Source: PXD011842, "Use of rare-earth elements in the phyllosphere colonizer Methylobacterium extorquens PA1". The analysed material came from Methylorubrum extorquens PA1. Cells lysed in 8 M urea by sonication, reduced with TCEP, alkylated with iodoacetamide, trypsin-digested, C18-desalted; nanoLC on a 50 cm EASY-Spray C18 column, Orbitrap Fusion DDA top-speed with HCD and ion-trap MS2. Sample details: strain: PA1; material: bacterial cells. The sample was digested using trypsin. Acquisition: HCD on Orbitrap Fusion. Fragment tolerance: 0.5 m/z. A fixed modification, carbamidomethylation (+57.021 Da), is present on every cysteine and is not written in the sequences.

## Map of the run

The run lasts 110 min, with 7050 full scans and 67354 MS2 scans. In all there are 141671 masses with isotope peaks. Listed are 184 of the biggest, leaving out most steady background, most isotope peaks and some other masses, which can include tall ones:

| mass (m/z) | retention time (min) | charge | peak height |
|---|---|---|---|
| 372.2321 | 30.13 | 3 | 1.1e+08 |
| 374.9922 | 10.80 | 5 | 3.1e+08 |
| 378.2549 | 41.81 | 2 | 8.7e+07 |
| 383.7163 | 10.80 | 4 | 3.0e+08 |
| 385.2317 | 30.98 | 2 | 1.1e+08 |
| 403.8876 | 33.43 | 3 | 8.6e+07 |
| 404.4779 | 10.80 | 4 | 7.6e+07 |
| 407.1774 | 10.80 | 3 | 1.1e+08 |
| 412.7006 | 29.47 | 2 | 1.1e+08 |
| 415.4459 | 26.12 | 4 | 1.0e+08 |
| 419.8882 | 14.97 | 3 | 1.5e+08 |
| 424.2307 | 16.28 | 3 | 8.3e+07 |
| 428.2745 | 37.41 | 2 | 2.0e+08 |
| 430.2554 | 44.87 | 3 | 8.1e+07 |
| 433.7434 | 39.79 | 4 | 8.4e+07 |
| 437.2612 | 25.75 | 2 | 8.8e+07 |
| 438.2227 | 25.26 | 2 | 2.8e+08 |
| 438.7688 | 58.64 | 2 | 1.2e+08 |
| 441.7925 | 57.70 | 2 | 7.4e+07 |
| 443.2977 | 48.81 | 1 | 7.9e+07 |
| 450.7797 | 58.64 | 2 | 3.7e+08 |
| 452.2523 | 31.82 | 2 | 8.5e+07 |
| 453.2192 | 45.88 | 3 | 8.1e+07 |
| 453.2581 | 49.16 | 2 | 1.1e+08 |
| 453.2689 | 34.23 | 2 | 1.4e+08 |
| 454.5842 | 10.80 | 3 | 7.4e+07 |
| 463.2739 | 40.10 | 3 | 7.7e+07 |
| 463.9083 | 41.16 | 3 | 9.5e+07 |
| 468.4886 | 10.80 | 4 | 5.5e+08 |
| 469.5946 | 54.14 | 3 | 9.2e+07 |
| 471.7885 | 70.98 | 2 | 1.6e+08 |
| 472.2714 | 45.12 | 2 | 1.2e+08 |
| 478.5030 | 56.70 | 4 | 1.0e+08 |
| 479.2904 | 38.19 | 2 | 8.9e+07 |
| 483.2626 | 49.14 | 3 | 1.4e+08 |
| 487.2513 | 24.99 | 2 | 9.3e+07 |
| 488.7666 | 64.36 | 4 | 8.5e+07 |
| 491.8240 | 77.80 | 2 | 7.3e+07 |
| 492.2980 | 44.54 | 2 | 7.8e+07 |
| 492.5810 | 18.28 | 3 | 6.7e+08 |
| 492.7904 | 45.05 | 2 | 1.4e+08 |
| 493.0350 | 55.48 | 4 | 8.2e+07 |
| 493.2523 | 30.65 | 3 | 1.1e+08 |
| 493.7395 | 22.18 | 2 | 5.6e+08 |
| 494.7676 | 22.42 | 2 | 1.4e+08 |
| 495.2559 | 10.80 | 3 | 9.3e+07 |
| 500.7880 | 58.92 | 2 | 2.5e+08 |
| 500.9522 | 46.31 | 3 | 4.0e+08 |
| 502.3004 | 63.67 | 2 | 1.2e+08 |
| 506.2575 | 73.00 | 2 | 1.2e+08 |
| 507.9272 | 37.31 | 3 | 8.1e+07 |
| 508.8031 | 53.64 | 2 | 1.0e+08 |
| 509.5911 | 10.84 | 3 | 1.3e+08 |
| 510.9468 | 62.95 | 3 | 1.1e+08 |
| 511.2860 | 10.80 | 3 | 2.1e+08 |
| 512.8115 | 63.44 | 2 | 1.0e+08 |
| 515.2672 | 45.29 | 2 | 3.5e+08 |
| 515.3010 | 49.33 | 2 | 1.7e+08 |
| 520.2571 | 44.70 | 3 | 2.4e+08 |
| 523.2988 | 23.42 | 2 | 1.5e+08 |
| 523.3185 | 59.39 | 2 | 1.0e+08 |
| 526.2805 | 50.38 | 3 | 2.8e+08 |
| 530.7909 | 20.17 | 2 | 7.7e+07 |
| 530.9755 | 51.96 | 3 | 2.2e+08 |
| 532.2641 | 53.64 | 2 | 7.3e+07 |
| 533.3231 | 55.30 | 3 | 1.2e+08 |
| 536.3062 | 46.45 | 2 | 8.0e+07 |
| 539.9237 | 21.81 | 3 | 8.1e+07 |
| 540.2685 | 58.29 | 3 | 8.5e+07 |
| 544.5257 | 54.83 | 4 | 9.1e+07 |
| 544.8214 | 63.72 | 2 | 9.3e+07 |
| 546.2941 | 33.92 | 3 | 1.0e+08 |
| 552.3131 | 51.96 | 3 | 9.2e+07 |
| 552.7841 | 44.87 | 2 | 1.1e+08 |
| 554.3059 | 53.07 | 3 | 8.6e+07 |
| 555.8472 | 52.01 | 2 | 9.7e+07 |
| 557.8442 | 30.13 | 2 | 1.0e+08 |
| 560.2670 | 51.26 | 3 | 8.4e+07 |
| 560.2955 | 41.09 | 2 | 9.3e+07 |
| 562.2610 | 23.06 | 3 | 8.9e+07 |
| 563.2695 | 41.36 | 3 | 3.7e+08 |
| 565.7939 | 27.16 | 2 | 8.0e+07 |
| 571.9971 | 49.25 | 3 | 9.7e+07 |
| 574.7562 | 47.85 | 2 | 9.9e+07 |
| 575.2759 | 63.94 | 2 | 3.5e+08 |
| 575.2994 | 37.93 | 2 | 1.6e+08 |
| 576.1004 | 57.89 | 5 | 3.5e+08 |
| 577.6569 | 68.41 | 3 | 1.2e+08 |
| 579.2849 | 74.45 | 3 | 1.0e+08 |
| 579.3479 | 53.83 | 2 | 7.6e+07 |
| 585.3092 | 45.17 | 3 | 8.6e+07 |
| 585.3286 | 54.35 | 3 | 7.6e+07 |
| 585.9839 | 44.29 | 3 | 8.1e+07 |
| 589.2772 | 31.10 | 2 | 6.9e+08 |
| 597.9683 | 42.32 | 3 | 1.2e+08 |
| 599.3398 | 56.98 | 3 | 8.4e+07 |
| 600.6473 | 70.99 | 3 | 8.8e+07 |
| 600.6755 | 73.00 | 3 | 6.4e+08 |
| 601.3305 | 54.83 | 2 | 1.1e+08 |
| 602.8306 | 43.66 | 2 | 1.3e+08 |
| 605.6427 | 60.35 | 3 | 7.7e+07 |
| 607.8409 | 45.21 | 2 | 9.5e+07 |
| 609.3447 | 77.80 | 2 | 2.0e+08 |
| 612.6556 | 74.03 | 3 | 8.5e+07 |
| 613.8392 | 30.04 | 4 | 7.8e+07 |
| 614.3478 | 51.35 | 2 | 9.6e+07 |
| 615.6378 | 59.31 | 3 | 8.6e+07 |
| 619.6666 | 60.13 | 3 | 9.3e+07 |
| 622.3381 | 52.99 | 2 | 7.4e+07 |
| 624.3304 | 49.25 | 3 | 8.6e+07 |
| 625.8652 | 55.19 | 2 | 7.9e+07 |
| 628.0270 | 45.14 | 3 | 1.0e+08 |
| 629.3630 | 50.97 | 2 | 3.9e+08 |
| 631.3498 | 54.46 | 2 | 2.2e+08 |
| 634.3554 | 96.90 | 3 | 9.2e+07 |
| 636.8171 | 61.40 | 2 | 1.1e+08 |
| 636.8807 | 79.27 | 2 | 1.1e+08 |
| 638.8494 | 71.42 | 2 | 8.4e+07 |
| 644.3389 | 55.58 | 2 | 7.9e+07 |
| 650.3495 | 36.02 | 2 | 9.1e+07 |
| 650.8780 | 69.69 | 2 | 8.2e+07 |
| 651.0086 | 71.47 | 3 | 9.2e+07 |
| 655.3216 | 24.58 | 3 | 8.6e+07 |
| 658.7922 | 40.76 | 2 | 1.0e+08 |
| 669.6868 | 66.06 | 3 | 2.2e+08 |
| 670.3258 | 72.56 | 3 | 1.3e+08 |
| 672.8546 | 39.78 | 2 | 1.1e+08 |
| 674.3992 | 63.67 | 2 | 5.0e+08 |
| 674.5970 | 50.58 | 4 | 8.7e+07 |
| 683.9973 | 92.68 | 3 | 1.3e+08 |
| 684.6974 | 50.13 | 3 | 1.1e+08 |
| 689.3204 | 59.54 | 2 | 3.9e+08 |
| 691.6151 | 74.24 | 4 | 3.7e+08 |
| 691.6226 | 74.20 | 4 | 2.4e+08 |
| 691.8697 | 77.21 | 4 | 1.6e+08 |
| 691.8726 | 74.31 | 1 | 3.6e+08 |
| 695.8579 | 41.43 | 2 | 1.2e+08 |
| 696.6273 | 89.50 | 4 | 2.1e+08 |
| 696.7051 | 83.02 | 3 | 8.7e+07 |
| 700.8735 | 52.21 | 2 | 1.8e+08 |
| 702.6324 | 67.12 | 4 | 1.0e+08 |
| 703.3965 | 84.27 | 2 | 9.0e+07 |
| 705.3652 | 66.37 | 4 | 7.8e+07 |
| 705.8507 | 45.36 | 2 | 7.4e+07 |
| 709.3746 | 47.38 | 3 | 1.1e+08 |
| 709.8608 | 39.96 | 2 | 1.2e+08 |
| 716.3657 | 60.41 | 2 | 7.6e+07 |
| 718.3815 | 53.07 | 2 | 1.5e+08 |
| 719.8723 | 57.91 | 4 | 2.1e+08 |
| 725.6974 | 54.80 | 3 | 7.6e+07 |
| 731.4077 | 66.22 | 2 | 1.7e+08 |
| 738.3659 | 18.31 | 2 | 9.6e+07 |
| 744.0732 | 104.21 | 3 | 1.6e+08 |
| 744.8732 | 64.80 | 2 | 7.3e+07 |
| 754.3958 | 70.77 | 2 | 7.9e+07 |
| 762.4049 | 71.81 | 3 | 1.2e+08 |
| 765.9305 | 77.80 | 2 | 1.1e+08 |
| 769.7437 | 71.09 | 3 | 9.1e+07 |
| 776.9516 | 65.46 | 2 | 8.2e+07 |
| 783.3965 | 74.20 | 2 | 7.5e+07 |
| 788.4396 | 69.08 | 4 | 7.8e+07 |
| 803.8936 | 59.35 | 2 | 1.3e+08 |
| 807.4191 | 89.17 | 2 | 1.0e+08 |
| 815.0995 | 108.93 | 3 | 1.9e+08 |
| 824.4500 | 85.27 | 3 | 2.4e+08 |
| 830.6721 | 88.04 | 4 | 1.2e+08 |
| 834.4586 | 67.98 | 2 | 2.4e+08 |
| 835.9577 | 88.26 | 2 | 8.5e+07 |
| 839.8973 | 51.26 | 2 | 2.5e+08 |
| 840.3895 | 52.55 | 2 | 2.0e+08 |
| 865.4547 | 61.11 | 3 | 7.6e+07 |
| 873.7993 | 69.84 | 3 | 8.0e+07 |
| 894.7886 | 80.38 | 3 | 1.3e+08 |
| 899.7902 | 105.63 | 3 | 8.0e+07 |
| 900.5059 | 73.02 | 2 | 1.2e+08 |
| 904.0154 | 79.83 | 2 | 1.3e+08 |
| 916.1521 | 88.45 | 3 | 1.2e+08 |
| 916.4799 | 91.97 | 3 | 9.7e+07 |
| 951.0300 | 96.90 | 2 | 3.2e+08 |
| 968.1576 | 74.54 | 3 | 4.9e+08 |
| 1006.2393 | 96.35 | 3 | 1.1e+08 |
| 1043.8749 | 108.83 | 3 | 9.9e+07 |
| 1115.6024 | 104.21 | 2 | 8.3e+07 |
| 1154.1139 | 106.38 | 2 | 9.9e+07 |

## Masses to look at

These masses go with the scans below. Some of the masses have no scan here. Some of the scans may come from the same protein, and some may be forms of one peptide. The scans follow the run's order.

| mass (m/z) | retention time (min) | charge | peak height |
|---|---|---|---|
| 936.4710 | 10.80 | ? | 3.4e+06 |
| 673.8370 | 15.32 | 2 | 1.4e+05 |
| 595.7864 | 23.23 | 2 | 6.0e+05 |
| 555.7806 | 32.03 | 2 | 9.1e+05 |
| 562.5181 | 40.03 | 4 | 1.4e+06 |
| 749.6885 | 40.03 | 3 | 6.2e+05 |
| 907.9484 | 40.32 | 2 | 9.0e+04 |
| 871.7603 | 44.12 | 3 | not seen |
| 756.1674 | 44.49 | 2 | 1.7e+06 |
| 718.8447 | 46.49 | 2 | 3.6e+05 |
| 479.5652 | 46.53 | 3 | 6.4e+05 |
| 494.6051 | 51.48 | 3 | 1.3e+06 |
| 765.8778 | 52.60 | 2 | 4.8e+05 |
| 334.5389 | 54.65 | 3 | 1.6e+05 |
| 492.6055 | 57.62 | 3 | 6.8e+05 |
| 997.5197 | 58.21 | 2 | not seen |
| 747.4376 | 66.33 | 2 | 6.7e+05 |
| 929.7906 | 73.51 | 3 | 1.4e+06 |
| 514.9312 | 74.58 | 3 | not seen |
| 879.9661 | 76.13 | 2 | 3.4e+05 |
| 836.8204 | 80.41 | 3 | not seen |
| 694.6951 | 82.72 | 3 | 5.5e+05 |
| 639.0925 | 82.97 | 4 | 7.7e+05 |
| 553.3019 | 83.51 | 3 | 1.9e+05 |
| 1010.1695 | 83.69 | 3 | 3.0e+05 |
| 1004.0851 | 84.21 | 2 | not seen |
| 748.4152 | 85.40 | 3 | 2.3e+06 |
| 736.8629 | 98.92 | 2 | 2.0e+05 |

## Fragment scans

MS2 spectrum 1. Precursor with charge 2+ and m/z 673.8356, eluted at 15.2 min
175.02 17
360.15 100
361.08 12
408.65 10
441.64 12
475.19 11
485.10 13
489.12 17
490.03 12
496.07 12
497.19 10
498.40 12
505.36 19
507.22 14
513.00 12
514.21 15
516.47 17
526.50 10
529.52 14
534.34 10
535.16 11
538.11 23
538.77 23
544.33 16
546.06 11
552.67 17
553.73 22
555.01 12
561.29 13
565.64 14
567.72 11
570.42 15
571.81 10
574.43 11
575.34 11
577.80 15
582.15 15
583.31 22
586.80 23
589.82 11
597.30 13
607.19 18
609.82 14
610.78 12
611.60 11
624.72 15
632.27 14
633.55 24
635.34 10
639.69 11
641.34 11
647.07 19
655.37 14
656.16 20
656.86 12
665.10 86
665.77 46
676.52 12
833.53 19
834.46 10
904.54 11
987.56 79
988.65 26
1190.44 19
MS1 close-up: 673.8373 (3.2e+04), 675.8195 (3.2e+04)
Call: REVEALSSDGQR (prob. 90%)
Source protein: MCE family protein (KEC54_04460, A0A1P8QK54, Methylorubrum extorquens)
Peak annotations:
mz,ion
175.02,y1
360.15,y3
475.19,y4
833.53,y8
1190.44,y11
514.21,b4
987.56,b9
496.07,b4-18
665.10,prec-18^2+
665.77,prec-17^2+
361.08,y3 13C
834.46,y8 13C
988.65,b9 13C

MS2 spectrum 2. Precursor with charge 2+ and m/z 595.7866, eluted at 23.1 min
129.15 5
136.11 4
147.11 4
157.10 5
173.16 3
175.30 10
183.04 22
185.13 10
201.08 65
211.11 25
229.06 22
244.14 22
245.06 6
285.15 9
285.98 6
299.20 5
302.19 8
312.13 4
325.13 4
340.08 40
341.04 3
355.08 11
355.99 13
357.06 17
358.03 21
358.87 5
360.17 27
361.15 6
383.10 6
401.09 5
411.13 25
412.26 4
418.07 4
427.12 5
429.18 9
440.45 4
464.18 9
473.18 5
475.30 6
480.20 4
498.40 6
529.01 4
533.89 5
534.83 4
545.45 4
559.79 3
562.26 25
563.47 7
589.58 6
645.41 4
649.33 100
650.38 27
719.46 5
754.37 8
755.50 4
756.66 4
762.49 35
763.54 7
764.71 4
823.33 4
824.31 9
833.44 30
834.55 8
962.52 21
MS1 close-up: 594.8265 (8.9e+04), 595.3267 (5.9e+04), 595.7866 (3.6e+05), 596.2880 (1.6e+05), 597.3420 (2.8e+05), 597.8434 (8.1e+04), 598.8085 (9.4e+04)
Against scan 1, this peptide measures about 156.10 Da lighter. Shared peaks include scan 1's y1, y3, y4 and y8. Shifted by that mass: that scan's b4 to 358.03 (b3 here).
Call: EVEALSSDGQR (prob. 99%)
Source protein: MCE family protein (KEC54_04460, A0A1P8QK54, Methylorubrum extorquens)
Peak annotations:
mz,ion
175.30,y1
360.17,y3
475.30,y4
562.26,y5
649.33,y6
325.13,y6^2+
762.49,y7
833.44,y8
962.52,y9
229.06,b2
358.03,b3
429.18,b4
157.10,y1-18
285.15,y2-18
211.11,b2-18
340.08,b3-18
411.13,b4-18
201.08,a2
358.87,b3 13C
361.15,y3 13C
412.26,b4-18 13C
650.38,y6 13C
763.54,y7 13C
834.55,y8 13C

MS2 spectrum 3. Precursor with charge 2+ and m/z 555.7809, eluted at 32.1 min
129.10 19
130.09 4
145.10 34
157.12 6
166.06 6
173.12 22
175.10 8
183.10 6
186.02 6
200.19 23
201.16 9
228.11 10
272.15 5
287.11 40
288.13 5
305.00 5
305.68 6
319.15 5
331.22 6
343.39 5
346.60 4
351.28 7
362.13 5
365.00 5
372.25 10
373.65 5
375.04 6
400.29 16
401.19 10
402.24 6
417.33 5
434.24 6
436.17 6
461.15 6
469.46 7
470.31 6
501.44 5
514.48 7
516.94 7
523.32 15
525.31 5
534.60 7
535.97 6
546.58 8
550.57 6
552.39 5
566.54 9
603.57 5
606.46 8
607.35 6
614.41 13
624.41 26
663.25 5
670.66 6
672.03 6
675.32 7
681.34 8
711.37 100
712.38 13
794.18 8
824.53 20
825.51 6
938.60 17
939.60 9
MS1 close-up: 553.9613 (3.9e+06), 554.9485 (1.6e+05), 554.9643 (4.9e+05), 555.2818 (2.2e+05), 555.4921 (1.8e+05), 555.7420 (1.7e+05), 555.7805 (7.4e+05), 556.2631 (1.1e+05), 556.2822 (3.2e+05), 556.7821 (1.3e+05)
Call: TANISTSFNR (prob. 99%)
Source protein: MCE family protein (KEC54_04460, A0A1P8QK54, Methylorubrum extorquens)
Peak annotations:
mz,ion
175.10,y1
436.17,y3
523.32,y4
624.41,y5
711.37,y6
824.53,y7
938.60,y8
173.12,b2
287.11,b3
400.29,b4
675.32,b7
157.12,y1-18
272.15,y2-17
145.10,a2
372.25,a4
712.38,y6 13C
825.51,y7 13C
939.60,y8 13C

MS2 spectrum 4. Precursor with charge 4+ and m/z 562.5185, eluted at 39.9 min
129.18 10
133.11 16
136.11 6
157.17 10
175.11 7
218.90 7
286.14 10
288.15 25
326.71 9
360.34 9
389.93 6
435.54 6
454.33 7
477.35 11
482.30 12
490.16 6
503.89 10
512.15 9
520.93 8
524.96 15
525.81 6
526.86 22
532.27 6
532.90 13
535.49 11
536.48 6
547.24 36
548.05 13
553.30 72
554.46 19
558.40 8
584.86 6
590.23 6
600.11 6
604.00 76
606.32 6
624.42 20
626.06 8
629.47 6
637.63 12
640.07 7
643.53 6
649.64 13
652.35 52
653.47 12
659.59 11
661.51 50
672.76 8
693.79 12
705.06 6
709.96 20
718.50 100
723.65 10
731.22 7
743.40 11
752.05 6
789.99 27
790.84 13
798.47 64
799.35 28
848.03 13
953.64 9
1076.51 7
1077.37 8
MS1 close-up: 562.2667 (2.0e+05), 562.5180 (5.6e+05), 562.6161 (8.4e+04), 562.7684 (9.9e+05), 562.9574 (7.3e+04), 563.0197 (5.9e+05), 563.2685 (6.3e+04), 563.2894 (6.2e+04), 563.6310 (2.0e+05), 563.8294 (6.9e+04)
Call: ERPVAVCNDISCWSQNRR (prob. 99%)
Source protein: Peptidoglycan-associated lipoprotein (pal, A0AAX3WF52, Methylorubrum extorquens)
Peak annotations:
mz,ion
175.11,y1
503.89,y7^2+
547.24,y8^2+
604.00,y9^2+
661.51,y10^2+
718.50,y11^2+
798.47,y12^2+
532.90,y12^3+
848.03,y13^2+
286.14,b2
482.30,b4
553.30,b5
652.35,b6
326.71,b6^2+
1076.51,y8-17
454.33,a4
624.42,a6
554.46,b5 13C
653.47,b6 13C

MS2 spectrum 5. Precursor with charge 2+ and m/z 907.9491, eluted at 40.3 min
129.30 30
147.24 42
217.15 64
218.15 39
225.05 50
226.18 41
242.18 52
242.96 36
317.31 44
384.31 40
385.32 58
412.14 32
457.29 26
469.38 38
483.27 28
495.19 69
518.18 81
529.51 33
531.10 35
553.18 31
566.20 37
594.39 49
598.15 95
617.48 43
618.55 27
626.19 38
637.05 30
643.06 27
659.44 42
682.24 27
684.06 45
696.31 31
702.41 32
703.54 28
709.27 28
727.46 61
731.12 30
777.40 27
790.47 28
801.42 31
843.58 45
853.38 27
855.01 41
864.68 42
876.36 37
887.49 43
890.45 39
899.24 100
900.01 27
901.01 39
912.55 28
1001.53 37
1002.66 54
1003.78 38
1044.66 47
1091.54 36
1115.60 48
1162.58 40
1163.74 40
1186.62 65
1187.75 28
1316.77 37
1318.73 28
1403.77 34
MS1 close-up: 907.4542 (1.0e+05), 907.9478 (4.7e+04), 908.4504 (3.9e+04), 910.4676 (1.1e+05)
Call: QNEGTVAADQALVDQQK (prob. 99%)
Source protein: RND efflux transporter, MFP subunit (TK0001_3372, A0A1P8QU75, Methylorubrum extorquens)
Peak annotations:
mz,ion
147.24,y1
518.18,y4
617.48,y5
801.42,y7
1044.66,y9
1115.60,y10
1186.62,y11
129.30,y1-18
385.32,y3-18
912.55,y8-17
412.14,b4-17
682.24,b7-18
899.24,prec-18^2+
1187.75,y11 13C

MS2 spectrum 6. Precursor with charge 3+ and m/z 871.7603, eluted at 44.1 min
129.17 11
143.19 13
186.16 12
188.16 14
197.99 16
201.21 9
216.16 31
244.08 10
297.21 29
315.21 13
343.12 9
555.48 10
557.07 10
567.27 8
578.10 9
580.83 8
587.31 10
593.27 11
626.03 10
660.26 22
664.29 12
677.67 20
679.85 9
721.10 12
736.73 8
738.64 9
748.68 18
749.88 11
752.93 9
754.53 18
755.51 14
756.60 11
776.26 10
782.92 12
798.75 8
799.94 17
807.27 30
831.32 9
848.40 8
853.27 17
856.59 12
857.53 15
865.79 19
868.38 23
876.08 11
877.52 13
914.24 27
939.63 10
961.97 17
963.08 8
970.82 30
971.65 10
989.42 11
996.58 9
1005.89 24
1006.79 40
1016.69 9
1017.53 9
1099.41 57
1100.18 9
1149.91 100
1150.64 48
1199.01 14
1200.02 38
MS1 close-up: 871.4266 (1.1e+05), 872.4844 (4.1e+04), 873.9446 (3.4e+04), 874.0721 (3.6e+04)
Call: WSPPASAPGWRCWRSASASSRPR (prob. 30%)
Source protein: Exonuclease VII large subunit C-terminal domain-containing protein (TK0001_1650, A0A2N9ALV6, Methylorubrum extorquens), if the peptide is right
Peak annotations:
mz,ion
831.32,y8
748.68,y20^3+
677.67,b12^2+
848.40,b14^2+
970.82,b17^2+
1006.79,b18^2+
961.97,b17-18^2+
343.12,a3
865.79,prec-18^3+

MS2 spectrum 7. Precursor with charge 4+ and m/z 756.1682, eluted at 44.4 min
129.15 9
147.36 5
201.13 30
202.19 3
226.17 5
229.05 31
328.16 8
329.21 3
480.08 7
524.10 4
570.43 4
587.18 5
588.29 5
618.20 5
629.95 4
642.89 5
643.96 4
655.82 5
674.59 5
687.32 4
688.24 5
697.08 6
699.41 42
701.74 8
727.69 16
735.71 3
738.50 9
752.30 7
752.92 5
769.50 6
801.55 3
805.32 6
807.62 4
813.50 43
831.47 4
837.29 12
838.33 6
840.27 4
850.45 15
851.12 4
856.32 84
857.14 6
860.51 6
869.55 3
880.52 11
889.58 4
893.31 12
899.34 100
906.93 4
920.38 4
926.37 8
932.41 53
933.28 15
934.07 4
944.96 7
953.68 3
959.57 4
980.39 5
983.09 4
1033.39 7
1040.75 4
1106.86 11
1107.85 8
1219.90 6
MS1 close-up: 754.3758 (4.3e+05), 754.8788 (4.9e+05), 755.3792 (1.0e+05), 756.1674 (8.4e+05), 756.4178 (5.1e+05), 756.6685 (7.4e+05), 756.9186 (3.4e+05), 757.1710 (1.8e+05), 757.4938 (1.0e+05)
Call: none found

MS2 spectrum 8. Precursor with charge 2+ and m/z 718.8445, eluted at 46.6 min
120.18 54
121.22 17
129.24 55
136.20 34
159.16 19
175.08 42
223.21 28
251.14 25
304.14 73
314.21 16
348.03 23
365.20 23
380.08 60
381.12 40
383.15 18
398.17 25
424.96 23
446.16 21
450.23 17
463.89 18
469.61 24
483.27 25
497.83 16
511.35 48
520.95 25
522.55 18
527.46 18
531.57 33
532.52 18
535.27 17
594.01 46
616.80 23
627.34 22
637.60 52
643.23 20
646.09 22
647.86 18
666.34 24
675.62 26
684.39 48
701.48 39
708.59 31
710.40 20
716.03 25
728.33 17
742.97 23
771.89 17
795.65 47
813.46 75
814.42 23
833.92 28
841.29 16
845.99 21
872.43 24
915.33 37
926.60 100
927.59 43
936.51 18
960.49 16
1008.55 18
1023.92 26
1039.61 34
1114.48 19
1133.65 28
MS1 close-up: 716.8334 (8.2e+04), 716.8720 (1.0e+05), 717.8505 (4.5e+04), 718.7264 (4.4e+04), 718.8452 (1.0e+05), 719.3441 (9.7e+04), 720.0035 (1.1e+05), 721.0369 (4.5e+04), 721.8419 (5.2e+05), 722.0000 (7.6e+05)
Call: YSFLIEGHADER (prob. 99%)
Source protein: Peptidoglycan-associated lipoprotein (pal, A0AAX3WF52, Methylorubrum extorquens)
Peak annotations:
mz,ion
175.08,y1
304.14,y2
627.34,y5
684.39,y6
813.46,y7
926.60,y8
463.89,y8^2+
1039.61,y9
594.01,y10^2+
637.60,y11^2+
251.14,b2
398.17,b3
511.35,b4
1133.65,b10
666.34,y6-18
223.21,a2
483.27,a4
120.18,imm F
814.42,y7 13C
927.59,y8 13C

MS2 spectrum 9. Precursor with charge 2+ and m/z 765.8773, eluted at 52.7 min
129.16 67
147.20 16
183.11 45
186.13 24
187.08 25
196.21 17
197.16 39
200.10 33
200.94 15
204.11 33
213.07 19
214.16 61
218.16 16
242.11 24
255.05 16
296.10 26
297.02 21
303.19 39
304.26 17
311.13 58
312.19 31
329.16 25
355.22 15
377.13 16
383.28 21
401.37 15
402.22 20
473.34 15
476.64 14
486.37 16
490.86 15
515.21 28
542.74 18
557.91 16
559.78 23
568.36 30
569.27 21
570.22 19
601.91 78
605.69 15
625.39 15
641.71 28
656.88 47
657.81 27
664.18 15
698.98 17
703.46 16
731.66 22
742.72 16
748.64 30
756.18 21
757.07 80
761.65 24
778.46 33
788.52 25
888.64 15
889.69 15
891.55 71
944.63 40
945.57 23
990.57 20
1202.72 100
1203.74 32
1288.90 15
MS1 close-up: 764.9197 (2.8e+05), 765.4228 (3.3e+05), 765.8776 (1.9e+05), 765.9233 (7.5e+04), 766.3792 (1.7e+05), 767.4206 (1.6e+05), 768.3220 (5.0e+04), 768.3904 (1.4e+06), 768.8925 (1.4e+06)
Call: EAQPDVLCLQETK (prob. 99%)
Source protein: Exodeoxyribonuclease III (xth, A0AAX3WE68, Methylorubrum extorquens)
Peak annotations:
mz,ion
147.20,y1
377.13,y3
778.46,y6
891.55,y7
990.57,y8
1202.72,y10
601.91,y10^2+
329.16,b3
129.16,y1-18
183.11,b2-18
311.13,b3-18
757.07,prec-18^2+
1203.74,y10 13C

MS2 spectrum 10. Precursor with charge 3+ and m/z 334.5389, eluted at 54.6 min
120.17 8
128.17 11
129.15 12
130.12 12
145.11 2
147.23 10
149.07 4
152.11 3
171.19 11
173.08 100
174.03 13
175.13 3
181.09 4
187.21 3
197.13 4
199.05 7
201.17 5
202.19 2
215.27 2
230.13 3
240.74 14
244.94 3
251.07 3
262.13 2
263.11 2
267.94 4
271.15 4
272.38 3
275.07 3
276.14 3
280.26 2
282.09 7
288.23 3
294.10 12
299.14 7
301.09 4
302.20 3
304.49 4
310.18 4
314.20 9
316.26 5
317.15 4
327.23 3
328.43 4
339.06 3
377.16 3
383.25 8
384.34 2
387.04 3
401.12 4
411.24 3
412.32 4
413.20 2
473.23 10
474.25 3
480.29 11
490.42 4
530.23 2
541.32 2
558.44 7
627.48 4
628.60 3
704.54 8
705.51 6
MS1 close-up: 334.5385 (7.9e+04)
Call: EAISLISLR (prob. 50%)
Source protein: BrnT family toxin (BK022_15350, A0A1S1P4E0, Methylorubrum extorquens), if the peptide is right
Peak annotations:
mz,ion
288.23,y2
627.48,b6
383.25,b4-18
173.08,a2
314.20,b3 or b6^2+
384.34,b4-18 13C

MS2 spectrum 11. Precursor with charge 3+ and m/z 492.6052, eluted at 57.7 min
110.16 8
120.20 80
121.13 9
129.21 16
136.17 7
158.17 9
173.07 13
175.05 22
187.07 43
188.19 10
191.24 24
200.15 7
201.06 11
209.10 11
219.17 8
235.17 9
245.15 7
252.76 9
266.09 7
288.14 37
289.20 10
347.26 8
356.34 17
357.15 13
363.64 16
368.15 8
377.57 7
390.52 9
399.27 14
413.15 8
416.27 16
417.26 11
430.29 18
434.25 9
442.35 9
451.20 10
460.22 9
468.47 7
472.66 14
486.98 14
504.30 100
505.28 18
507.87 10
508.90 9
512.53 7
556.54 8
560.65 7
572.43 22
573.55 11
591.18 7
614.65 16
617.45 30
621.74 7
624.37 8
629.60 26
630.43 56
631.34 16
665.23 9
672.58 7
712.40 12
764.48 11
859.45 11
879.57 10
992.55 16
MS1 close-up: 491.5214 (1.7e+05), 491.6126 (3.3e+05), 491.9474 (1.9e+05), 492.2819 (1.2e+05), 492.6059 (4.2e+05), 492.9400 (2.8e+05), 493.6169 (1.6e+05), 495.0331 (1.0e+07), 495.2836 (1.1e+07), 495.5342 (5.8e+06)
Call: FAHKLDFLSELR (prob. 99%)
Source protein: Exodeoxyribonuclease III (xth, A0AAX3WE68, Methylorubrum extorquens)
Peak annotations:
mz,ion
175.05,y1
288.14,y2
209.10,y3^2+
504.30,y4
252.76,y4^2+
617.45,y5
764.48,y6
879.57,y7
992.55,y8
560.65,y9^2+
629.60,y10^2+
665.23,y11^2+
219.17,b2
356.34,b3
712.40,b6
859.45,b7
430.29,b7^2+
158.17,y1-17
399.27,y3-18
201.06,b2-18
191.24,a2
110.16,imm H
120.20,imm F
505.28,y4 13C

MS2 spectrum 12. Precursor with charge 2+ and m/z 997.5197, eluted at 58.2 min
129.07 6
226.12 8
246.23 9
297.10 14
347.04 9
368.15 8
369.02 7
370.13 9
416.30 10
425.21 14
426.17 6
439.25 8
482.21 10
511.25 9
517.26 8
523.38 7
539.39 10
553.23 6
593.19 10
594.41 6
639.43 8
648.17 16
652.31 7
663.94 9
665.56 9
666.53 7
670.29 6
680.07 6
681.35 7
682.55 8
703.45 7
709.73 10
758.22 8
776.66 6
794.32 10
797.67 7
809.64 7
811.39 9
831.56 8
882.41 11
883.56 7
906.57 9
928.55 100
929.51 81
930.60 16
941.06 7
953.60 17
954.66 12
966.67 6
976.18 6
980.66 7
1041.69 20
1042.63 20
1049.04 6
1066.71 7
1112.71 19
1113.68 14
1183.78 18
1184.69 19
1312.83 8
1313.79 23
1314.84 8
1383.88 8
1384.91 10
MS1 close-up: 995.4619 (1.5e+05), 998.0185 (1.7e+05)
Call: EGQAGPAAEAALPGATSVAVAR (prob. 99%)
Source protein: SWIM-type domain-containing protein (TK0001_4493, A0A2N9AUS5, Methylorubrum extorquens)
Peak annotations:
mz,ion
246.23,y2
416.30,y4
703.45,y7
831.56,y9
928.55,y10
1041.69,y11
1112.71,y12
1183.78,y13
1312.83,y14
1383.88,y15
776.66,y17^2+
682.55,b8
811.39,b9
882.41,b10
953.60,b11
1066.71,b12
297.10,b3-18
368.15,b4-18
425.21,b5-18
523.38,b6-17
794.32,b9-17
883.56,b10 13C
954.66,b11 13C
1113.68,y12 13C

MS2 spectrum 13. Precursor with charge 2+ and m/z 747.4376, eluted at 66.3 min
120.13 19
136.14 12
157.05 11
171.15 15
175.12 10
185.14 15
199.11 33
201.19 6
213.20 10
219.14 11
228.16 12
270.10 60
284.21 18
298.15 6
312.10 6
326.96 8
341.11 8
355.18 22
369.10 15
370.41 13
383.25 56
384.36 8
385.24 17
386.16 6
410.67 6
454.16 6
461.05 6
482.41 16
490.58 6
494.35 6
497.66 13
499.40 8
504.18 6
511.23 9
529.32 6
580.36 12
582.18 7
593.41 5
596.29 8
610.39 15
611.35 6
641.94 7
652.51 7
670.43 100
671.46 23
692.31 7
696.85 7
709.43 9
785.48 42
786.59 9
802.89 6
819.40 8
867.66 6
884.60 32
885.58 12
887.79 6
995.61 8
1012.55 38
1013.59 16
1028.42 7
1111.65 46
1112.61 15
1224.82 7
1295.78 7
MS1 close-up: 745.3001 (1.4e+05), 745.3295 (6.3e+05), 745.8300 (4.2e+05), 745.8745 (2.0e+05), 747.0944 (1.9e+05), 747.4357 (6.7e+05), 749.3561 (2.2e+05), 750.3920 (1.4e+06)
Call: VVAIVQVDPSTPLR (prob. 99%)
Source protein: MCE family protein (KEC54_04460, A0A1P8QK54, Methylorubrum extorquens)
Peak annotations:
mz,ion
175.12,y1
385.24,y3
670.43,y6
785.48,y7
884.60,y8
1012.55,y9
1111.65,y10
1224.82,y11
1295.78,y12
199.11,b2
270.10,b3
383.25,b4
482.41,b5
610.39,b6
709.43,b7
157.05,y1-18
652.51,y6-18
995.61,y9-17
593.41,b6-17
692.31,b7-17
171.15,a2
384.36,b4 13C
386.16,y3 13C
611.35,b6 13C
671.46,y6 13C
786.59,y7 13C
885.58,y8 13C
1013.59,y9 13C
1112.61,y10 13C

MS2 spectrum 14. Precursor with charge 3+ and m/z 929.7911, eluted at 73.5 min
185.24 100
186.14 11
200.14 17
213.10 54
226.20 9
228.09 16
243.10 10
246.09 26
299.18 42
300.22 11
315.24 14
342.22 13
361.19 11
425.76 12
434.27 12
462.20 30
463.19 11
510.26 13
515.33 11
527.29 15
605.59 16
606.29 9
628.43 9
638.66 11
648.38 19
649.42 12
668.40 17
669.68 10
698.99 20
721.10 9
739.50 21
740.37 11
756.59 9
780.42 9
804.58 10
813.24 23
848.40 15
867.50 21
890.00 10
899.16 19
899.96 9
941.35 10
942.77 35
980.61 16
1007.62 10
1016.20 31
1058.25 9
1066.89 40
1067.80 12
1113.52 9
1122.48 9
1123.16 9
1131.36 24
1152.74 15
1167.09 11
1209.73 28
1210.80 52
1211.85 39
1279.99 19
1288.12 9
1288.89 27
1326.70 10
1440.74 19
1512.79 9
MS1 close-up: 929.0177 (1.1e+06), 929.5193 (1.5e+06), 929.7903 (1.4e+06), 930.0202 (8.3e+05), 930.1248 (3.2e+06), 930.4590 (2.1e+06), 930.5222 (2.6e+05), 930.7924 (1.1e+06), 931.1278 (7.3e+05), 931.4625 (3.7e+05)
Call: VIENAETFSTALANSSGDIQAGLHDAR (prob. 99%)
Source protein: MCE family protein (KEC54_04460, A0A1P8QK54, Methylorubrum extorquens)
Peak annotations:
mz,ion
246.09,y2
361.19,y3
668.40,y6
739.50,y7
867.50,y8
434.27,y8^2+
980.61,y9
1152.74,y11
1326.70,y13
1440.74,y14
721.10,y14^2+
756.59,y15^2+
813.24,y16^2+
848.40,y17^2+
899.16,y18^2+
942.77,y19^2+
1016.20,y20^2+
1066.89,y21^2+
1131.36,y22^2+
1288.12,y25^2+
213.10,b2
342.22,b3
527.29,b5
890.00,y18-18^2+
510.26,b5-17
185.24,a2
628.43,a6

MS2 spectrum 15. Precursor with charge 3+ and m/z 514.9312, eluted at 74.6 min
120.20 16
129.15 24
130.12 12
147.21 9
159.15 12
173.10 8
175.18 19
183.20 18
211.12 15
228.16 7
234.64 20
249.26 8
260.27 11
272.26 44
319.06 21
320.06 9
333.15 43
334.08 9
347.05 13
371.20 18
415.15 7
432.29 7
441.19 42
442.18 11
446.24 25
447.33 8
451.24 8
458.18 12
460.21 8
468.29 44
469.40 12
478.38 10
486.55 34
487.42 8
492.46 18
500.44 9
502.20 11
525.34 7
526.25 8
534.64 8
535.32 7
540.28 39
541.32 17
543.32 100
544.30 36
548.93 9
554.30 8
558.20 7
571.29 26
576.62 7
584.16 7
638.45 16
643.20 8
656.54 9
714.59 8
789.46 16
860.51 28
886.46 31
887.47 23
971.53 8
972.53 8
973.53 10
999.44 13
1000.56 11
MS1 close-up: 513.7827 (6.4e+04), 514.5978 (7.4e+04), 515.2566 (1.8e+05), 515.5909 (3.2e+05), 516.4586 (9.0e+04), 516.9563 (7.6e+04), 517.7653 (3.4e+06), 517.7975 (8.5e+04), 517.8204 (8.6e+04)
Call: unknown

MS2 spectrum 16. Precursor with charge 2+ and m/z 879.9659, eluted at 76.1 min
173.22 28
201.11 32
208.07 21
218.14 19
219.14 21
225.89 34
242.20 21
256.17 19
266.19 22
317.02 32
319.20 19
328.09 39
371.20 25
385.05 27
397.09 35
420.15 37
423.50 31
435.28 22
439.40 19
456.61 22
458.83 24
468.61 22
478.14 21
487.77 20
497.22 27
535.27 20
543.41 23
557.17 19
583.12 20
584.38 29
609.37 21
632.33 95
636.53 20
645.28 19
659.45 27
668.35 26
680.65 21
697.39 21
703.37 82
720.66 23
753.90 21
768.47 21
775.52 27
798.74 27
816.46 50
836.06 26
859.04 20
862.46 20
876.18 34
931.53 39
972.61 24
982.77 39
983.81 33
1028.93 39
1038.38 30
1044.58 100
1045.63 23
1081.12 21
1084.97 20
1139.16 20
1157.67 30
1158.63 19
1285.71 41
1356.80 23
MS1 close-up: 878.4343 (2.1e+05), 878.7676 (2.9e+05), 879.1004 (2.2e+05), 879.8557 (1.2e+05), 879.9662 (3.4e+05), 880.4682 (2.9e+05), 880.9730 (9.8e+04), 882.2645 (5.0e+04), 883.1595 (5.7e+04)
Call: SLTTAQILDLAPDASSR (prob. 99%)
Source protein: a variant or close relative of SWIM-type domain-containing protein (TK0001_4493, A0A2N9AUS5, Methylorubrum extorquens)
Peak annotations:
mz,ion
420.15,y4
535.27,y5
632.33,y6
703.37,y7
816.46,y8
931.53,y9
1044.58,y10
1157.67,y11
1285.71,y12
1356.80,y13
201.11,b2
584.38,b6-18
697.39,b7-18
173.22,a2
1045.63,y10 13C
1158.63,y11 13C

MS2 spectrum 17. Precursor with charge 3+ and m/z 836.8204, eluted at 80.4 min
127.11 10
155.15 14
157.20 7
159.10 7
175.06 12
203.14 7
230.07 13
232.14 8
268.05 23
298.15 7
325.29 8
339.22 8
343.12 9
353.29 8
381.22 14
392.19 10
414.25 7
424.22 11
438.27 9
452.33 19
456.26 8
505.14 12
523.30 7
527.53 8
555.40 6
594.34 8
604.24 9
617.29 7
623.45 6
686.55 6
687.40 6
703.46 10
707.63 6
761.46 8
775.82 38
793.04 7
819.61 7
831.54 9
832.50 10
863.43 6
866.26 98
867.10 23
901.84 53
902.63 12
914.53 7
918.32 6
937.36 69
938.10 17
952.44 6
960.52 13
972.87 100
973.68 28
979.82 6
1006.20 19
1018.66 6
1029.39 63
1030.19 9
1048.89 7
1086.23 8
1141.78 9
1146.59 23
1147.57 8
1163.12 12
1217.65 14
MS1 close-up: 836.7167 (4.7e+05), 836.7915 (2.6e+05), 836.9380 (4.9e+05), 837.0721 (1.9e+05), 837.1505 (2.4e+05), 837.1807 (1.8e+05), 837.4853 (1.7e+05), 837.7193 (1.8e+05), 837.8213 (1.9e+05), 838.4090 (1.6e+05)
Call: ALPGLIAAAPQAGAPRPEAALGLGLGR (prob. 90%)
Source protein: SWIM-type domain-containing protein (TK0001_4493, A0A2N9AUS5, Methylorubrum extorquens)
Peak annotations:
mz,ion
175.06,y1
232.14,y2
343.12,y7^2+
414.25,y9^2+
527.53,y11^2+
866.26,y18^2+
901.84,y19^2+
937.36,y20^2+
972.87,y21^2+
1029.39,y22^2+
686.55,y22^3+
1163.12,y25^2+
775.82,y25^3+
339.22,b4
452.33,b5
707.63,b8
555.40,y6-17
832.50,b18-18^2+
424.22,a5
960.52,b21-17^2+ or b21-18^2+

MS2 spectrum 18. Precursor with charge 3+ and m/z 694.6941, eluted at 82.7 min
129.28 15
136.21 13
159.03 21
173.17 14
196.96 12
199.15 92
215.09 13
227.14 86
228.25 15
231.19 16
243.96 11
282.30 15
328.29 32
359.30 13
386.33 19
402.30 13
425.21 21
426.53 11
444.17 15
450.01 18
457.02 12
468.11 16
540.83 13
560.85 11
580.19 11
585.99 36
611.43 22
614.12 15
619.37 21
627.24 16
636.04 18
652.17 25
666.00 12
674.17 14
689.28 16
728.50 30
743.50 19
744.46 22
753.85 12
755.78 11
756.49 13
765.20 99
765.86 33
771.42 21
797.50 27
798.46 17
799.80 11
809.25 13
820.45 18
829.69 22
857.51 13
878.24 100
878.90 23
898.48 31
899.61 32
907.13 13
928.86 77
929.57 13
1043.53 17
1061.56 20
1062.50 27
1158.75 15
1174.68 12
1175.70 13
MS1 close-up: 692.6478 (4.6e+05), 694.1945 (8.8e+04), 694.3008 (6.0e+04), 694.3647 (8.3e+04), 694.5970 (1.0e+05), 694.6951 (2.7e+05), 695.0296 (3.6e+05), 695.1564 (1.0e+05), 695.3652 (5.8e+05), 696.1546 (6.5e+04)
Call: LLTPEPEKIYTWWSYR (prob. 99%)
Source protein: Exodeoxyribonuclease III (xth, A0AAX3WE68, Methylorubrum extorquens)
Peak annotations:
mz,ion
611.43,y4
797.50,y5
898.48,y6
450.01,y6^2+
1061.56,y7
1174.68,y8
652.17,y9^2+
765.20,y11^2+
878.24,y13^2+
585.99,y13^3+
928.86,y14^2+
227.14,b2
328.29,b3
1043.53,y7-18
199.15,a2
425.21,y3 or b4
820.45,b13-18^2+ or y12-18^2+
829.69,y12^2+ or b13^2+
136.21,imm Y
159.03,imm W
798.46,y5 13C

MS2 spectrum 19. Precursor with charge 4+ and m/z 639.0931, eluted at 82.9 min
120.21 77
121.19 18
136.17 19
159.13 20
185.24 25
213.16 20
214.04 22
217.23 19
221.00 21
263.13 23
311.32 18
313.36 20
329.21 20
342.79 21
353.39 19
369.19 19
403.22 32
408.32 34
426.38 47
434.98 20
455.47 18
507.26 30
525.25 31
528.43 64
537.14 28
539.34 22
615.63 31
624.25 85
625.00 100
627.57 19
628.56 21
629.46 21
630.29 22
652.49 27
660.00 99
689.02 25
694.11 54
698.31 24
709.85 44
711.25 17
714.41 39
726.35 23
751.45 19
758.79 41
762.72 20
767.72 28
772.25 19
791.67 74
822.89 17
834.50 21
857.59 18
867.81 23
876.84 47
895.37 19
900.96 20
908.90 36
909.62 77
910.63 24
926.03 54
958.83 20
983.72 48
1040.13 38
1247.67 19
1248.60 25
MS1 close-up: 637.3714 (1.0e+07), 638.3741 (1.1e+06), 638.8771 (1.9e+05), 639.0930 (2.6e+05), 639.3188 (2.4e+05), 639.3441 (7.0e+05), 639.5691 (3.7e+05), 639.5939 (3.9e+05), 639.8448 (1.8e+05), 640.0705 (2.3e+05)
Call: VSGPAILVGDLNVAPLEHDVWSHK (prob. 90%)
Source protein: Exodeoxyribonuclease III (xth, A0AAX3WE68, Methylorubrum extorquens)
Peak annotations:
mz,ion
1247.67,y10
660.00,y11^2+
709.85,y12^2+
822.89,y14^2+
908.90,y16^2+
958.83,y17^2+
525.25,b6
909.62,b10
758.79,b16^2+
539.34,y4-18
313.36,a4
159.13,imm W
910.63,b10 13C

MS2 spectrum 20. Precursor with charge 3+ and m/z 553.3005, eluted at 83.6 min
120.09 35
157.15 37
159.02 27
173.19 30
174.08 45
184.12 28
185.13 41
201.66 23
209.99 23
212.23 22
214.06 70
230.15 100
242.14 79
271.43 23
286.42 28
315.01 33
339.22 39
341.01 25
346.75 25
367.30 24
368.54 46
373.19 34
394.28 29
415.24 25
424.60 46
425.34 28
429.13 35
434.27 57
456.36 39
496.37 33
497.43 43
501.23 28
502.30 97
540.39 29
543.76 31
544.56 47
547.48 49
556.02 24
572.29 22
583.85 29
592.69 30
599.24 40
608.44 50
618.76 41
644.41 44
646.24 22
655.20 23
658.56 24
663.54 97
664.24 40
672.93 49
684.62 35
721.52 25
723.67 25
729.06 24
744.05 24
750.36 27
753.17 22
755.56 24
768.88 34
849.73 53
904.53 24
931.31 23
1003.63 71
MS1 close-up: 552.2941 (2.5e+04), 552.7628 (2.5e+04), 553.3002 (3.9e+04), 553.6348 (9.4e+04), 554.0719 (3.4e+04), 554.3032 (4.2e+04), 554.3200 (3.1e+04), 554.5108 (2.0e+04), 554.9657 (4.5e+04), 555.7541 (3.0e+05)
Call: NSLQIVTAFLHMQR (prob. 99%)
Source protein: GAF domain-containing protein (KEC54_22925, A0AAX3WCP7, Methylorubrum extorquens)
Peak annotations:
mz,ion
434.27,y3
286.42,y4^2+
1003.63,y8
502.30,y8^2+
368.54,y9^3+
608.44,y10^2+
729.06,y12^2+
315.01,b3
655.20,b6
544.56,b10^2+
157.15,y1-18
184.12,b2-18
425.34,b4-18
174.08,a2
415.24,a4
547.48,prec-18^3+
120.09,imm F

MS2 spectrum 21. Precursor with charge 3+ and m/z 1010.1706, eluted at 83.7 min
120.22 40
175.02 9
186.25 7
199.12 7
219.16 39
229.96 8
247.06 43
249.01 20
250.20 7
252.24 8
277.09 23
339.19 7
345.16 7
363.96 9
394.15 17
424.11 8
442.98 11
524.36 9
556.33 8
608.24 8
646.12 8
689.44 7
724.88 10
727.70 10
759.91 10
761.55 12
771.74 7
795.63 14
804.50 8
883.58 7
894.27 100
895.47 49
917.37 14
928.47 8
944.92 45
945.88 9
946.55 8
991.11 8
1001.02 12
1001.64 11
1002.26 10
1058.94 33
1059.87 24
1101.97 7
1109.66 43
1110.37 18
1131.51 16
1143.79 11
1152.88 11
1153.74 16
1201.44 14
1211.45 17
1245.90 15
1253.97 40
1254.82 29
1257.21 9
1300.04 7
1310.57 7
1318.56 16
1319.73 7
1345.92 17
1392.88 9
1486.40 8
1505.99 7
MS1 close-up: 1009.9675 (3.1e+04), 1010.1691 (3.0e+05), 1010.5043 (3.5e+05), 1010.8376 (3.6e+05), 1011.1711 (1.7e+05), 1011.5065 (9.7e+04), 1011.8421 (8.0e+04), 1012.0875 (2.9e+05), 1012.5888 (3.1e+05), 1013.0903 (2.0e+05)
Call: VFFESDSTDLTPTATATLDKQASWLQR (prob. 99%)
Source protein: Peptidoglycan-associated lipoprotein (pal, A0AAX3WF52, Methylorubrum extorquens)
Peak annotations:
mz,ion
175.02,y1
689.44,y5
345.16,y5^2+
1131.51,y9
894.27,y16^2+
944.92,y17^2+
1001.02,y18^2+
1058.94,y19^2+
1152.88,y21^2+
1253.97,y23^2+
1318.56,y24^2+
247.06,b2
394.15,b3
219.16,a2
120.22,imm F

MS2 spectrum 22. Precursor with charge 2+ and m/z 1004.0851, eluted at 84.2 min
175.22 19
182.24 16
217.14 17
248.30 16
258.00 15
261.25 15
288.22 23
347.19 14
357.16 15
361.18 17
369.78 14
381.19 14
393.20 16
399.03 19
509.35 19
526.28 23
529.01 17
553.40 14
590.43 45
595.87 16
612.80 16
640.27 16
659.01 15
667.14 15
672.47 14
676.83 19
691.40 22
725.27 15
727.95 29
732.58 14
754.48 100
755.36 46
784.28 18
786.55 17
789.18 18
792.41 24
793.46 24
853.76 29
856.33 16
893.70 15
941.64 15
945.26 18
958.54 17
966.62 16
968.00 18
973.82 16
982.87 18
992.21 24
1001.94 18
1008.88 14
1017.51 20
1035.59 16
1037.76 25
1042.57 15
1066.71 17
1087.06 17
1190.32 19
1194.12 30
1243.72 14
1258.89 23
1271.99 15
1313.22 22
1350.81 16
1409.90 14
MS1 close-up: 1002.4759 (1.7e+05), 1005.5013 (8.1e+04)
Call: LTVETIQNAALVPNAAILR (prob. 90%)
Source protein: RND efflux transporter, MFP subunit (TK0001_3372, A0A1P8QU75, Methylorubrum extorquens)
Peak annotations:
mz,ion
175.22,y1
288.22,y2
754.48,y7
853.76,y8
966.62,y9
1037.76,y10
732.58,y14^2+
526.28,b5-18
1350.81,y13 or b13
755.36,y7 13C

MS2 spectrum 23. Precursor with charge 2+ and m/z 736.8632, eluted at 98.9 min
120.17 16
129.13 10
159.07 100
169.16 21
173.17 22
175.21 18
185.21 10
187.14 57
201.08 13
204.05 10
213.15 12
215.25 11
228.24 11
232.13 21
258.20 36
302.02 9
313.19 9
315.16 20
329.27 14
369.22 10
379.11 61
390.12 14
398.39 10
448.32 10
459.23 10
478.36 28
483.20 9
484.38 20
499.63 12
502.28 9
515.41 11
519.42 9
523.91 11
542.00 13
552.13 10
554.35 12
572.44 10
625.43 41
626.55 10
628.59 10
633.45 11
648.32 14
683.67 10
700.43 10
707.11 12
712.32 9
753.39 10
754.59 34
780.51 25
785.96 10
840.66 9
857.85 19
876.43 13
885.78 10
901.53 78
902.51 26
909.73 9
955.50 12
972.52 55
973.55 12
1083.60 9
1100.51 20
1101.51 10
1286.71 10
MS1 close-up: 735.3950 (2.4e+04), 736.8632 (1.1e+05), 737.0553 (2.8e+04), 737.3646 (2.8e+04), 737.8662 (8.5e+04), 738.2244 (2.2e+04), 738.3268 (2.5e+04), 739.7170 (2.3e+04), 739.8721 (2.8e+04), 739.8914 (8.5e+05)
Call: SVADQAFEFVFGR (prob. 99%)
Source protein: GAF domain-containing protein (KEC54_22925, A0AAX3WCP7, Methylorubrum extorquens)
Peak annotations:
mz,ion
175.21,y1
232.13,y2
379.11,y3
478.36,y4
625.43,y5
754.59,y6
901.53,y7
972.52,y8
1100.51,y9
1286.71,y11
187.14,b2
258.20,b3
572.44,b6
955.50,y8-17
1083.60,y9-17
169.16,b2-18
483.20,b5-18
554.35,b6-18
159.07,a2
120.17,imm F
626.55,y5 13C
902.51,y7 13C
973.55,y8 13C
1101.51,y9 13C

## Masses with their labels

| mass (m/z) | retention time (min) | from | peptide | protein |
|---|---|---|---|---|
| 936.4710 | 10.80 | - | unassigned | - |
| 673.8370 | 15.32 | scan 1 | REVEALSSDGQR | MCE family protein (A0A1P8QK54) |
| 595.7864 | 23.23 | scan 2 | EVEALSSDGQR | MCE family protein (A0A1P8QK54) |
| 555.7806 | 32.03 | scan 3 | TANISTSFNR | MCE family protein (A0A1P8QK54) |
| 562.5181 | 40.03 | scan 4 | ERPVAVCNDISCWSQNRR | pal |
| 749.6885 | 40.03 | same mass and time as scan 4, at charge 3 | ERPVAVCNDISCWSQNRR | pal |
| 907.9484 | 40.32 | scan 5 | QNEGTVAADQALVDQQK | RND efflux transporter, MFP subunit (A0A1P8QU75) |
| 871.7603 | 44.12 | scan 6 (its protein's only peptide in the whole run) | WSPPASAPGWRCWRSASASSRPR (only a guess) | Exonuclease VII large subunit C-terminal domain-containing protein (A0A2N9ALV6), if the peptide is right (rests on one peptide) |
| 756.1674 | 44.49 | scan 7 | unassigned | - |
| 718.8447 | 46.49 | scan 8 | YSFLIEGHADER | pal |
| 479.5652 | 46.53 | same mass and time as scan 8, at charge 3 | YSFLIEGHADER | pal |
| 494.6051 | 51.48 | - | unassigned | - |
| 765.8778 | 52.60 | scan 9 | EAQPDVLCLQETK | xth |
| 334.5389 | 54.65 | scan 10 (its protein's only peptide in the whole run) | EAISLISLR (only a guess) | BrnT family toxin (A0A1S1P4E0), if the peptide is right (rests on one peptide) |
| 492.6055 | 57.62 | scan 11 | FAHKLDFLSELR | xth |
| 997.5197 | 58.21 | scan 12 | EGQAGPAAEAALPGATSVAVAR | SWIM-type domain-containing protein (A0A2N9AUS5) |
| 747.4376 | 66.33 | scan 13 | VVAIVQVDPSTPLR | MCE family protein (A0A1P8QK54) |
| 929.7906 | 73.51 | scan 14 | VIENAETFSTALANSSGDIQAGLHDAR | MCE family protein (A0A1P8QK54) |
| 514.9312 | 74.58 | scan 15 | unassigned | - |
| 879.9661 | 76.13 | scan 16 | SLTTAQILDLAPDASSR | a variant or close relative of SWIM-type domain-containing protein (A0A2N9AUS5) |
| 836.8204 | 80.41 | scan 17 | ALPGLIAAAPQAGAPRPEAALGLGLGR | SWIM-type domain-containing protein (A0A2N9AUS5) |
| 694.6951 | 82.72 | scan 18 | LLTPEPEKIYTWWSYR | xth |
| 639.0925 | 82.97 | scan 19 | VSGPAILVGDLNVAPLEHDVWSHK | xth |
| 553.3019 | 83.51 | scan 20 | NSLQIVTAFLHMQR | GAF domain-containing protein (A0AAX3WCP7) |
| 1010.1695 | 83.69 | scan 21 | VFFESDSTDLTPTATATLDKQASWLQR | pal |
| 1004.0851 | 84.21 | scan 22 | LTVETIQNAALVPNAAILR | RND efflux transporter, MFP subunit (A0A1P8QU75) |
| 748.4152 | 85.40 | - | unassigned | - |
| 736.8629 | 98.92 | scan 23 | SVADQAFEFVFGR | GAF domain-containing protein (A0AAX3WCP7) |

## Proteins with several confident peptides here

- Scans 1, 2, 3, 13 and 14: 5 peptides of MCE family protein (KEC54_04460, A0A1P8QK54, Methylorubrum extorquens). These scans cover residues 80-93, 209-235, 299-308 and 315-326 of its 360 residues.
- Scans 4, 8 and 21: 3 peptides of Peptidoglycan-associated lipoprotein (pal, A0AAX3WF52, Methylorubrum extorquens). These scans cover residues 62-88, 92-103 and 142-159 of its 170 residues.
- Scans 5 and 22: 2 peptides of RND efflux transporter, MFP subunit (TK0001_3372, A0A1P8QU75, Methylorubrum extorquens). These scans cover residues 197-213 and 335-353 of its 462 residues.
- Scans 9, 11, 18 and 19: 4 peptides of Exodeoxyribonuclease III (xth, A0AAX3WE68, Methylorubrum extorquens). These scans cover residues 26-38, 129-140, 147-170 and 201-216 of its 269 residues.
- Scans 12, 16 and 17: 3 peptides of SWIM-type domain-containing protein (TK0001_4493, A0A2N9AUS5, Methylorubrum extorquens) or of its close relatives.
- Scans 20 and 23: 2 peptides of GAF domain-containing protein (KEC54_22925, A0AAX3WCP7, Methylorubrum extorquens). These scans cover residues 94-106 and 692-705 of its 875 residues.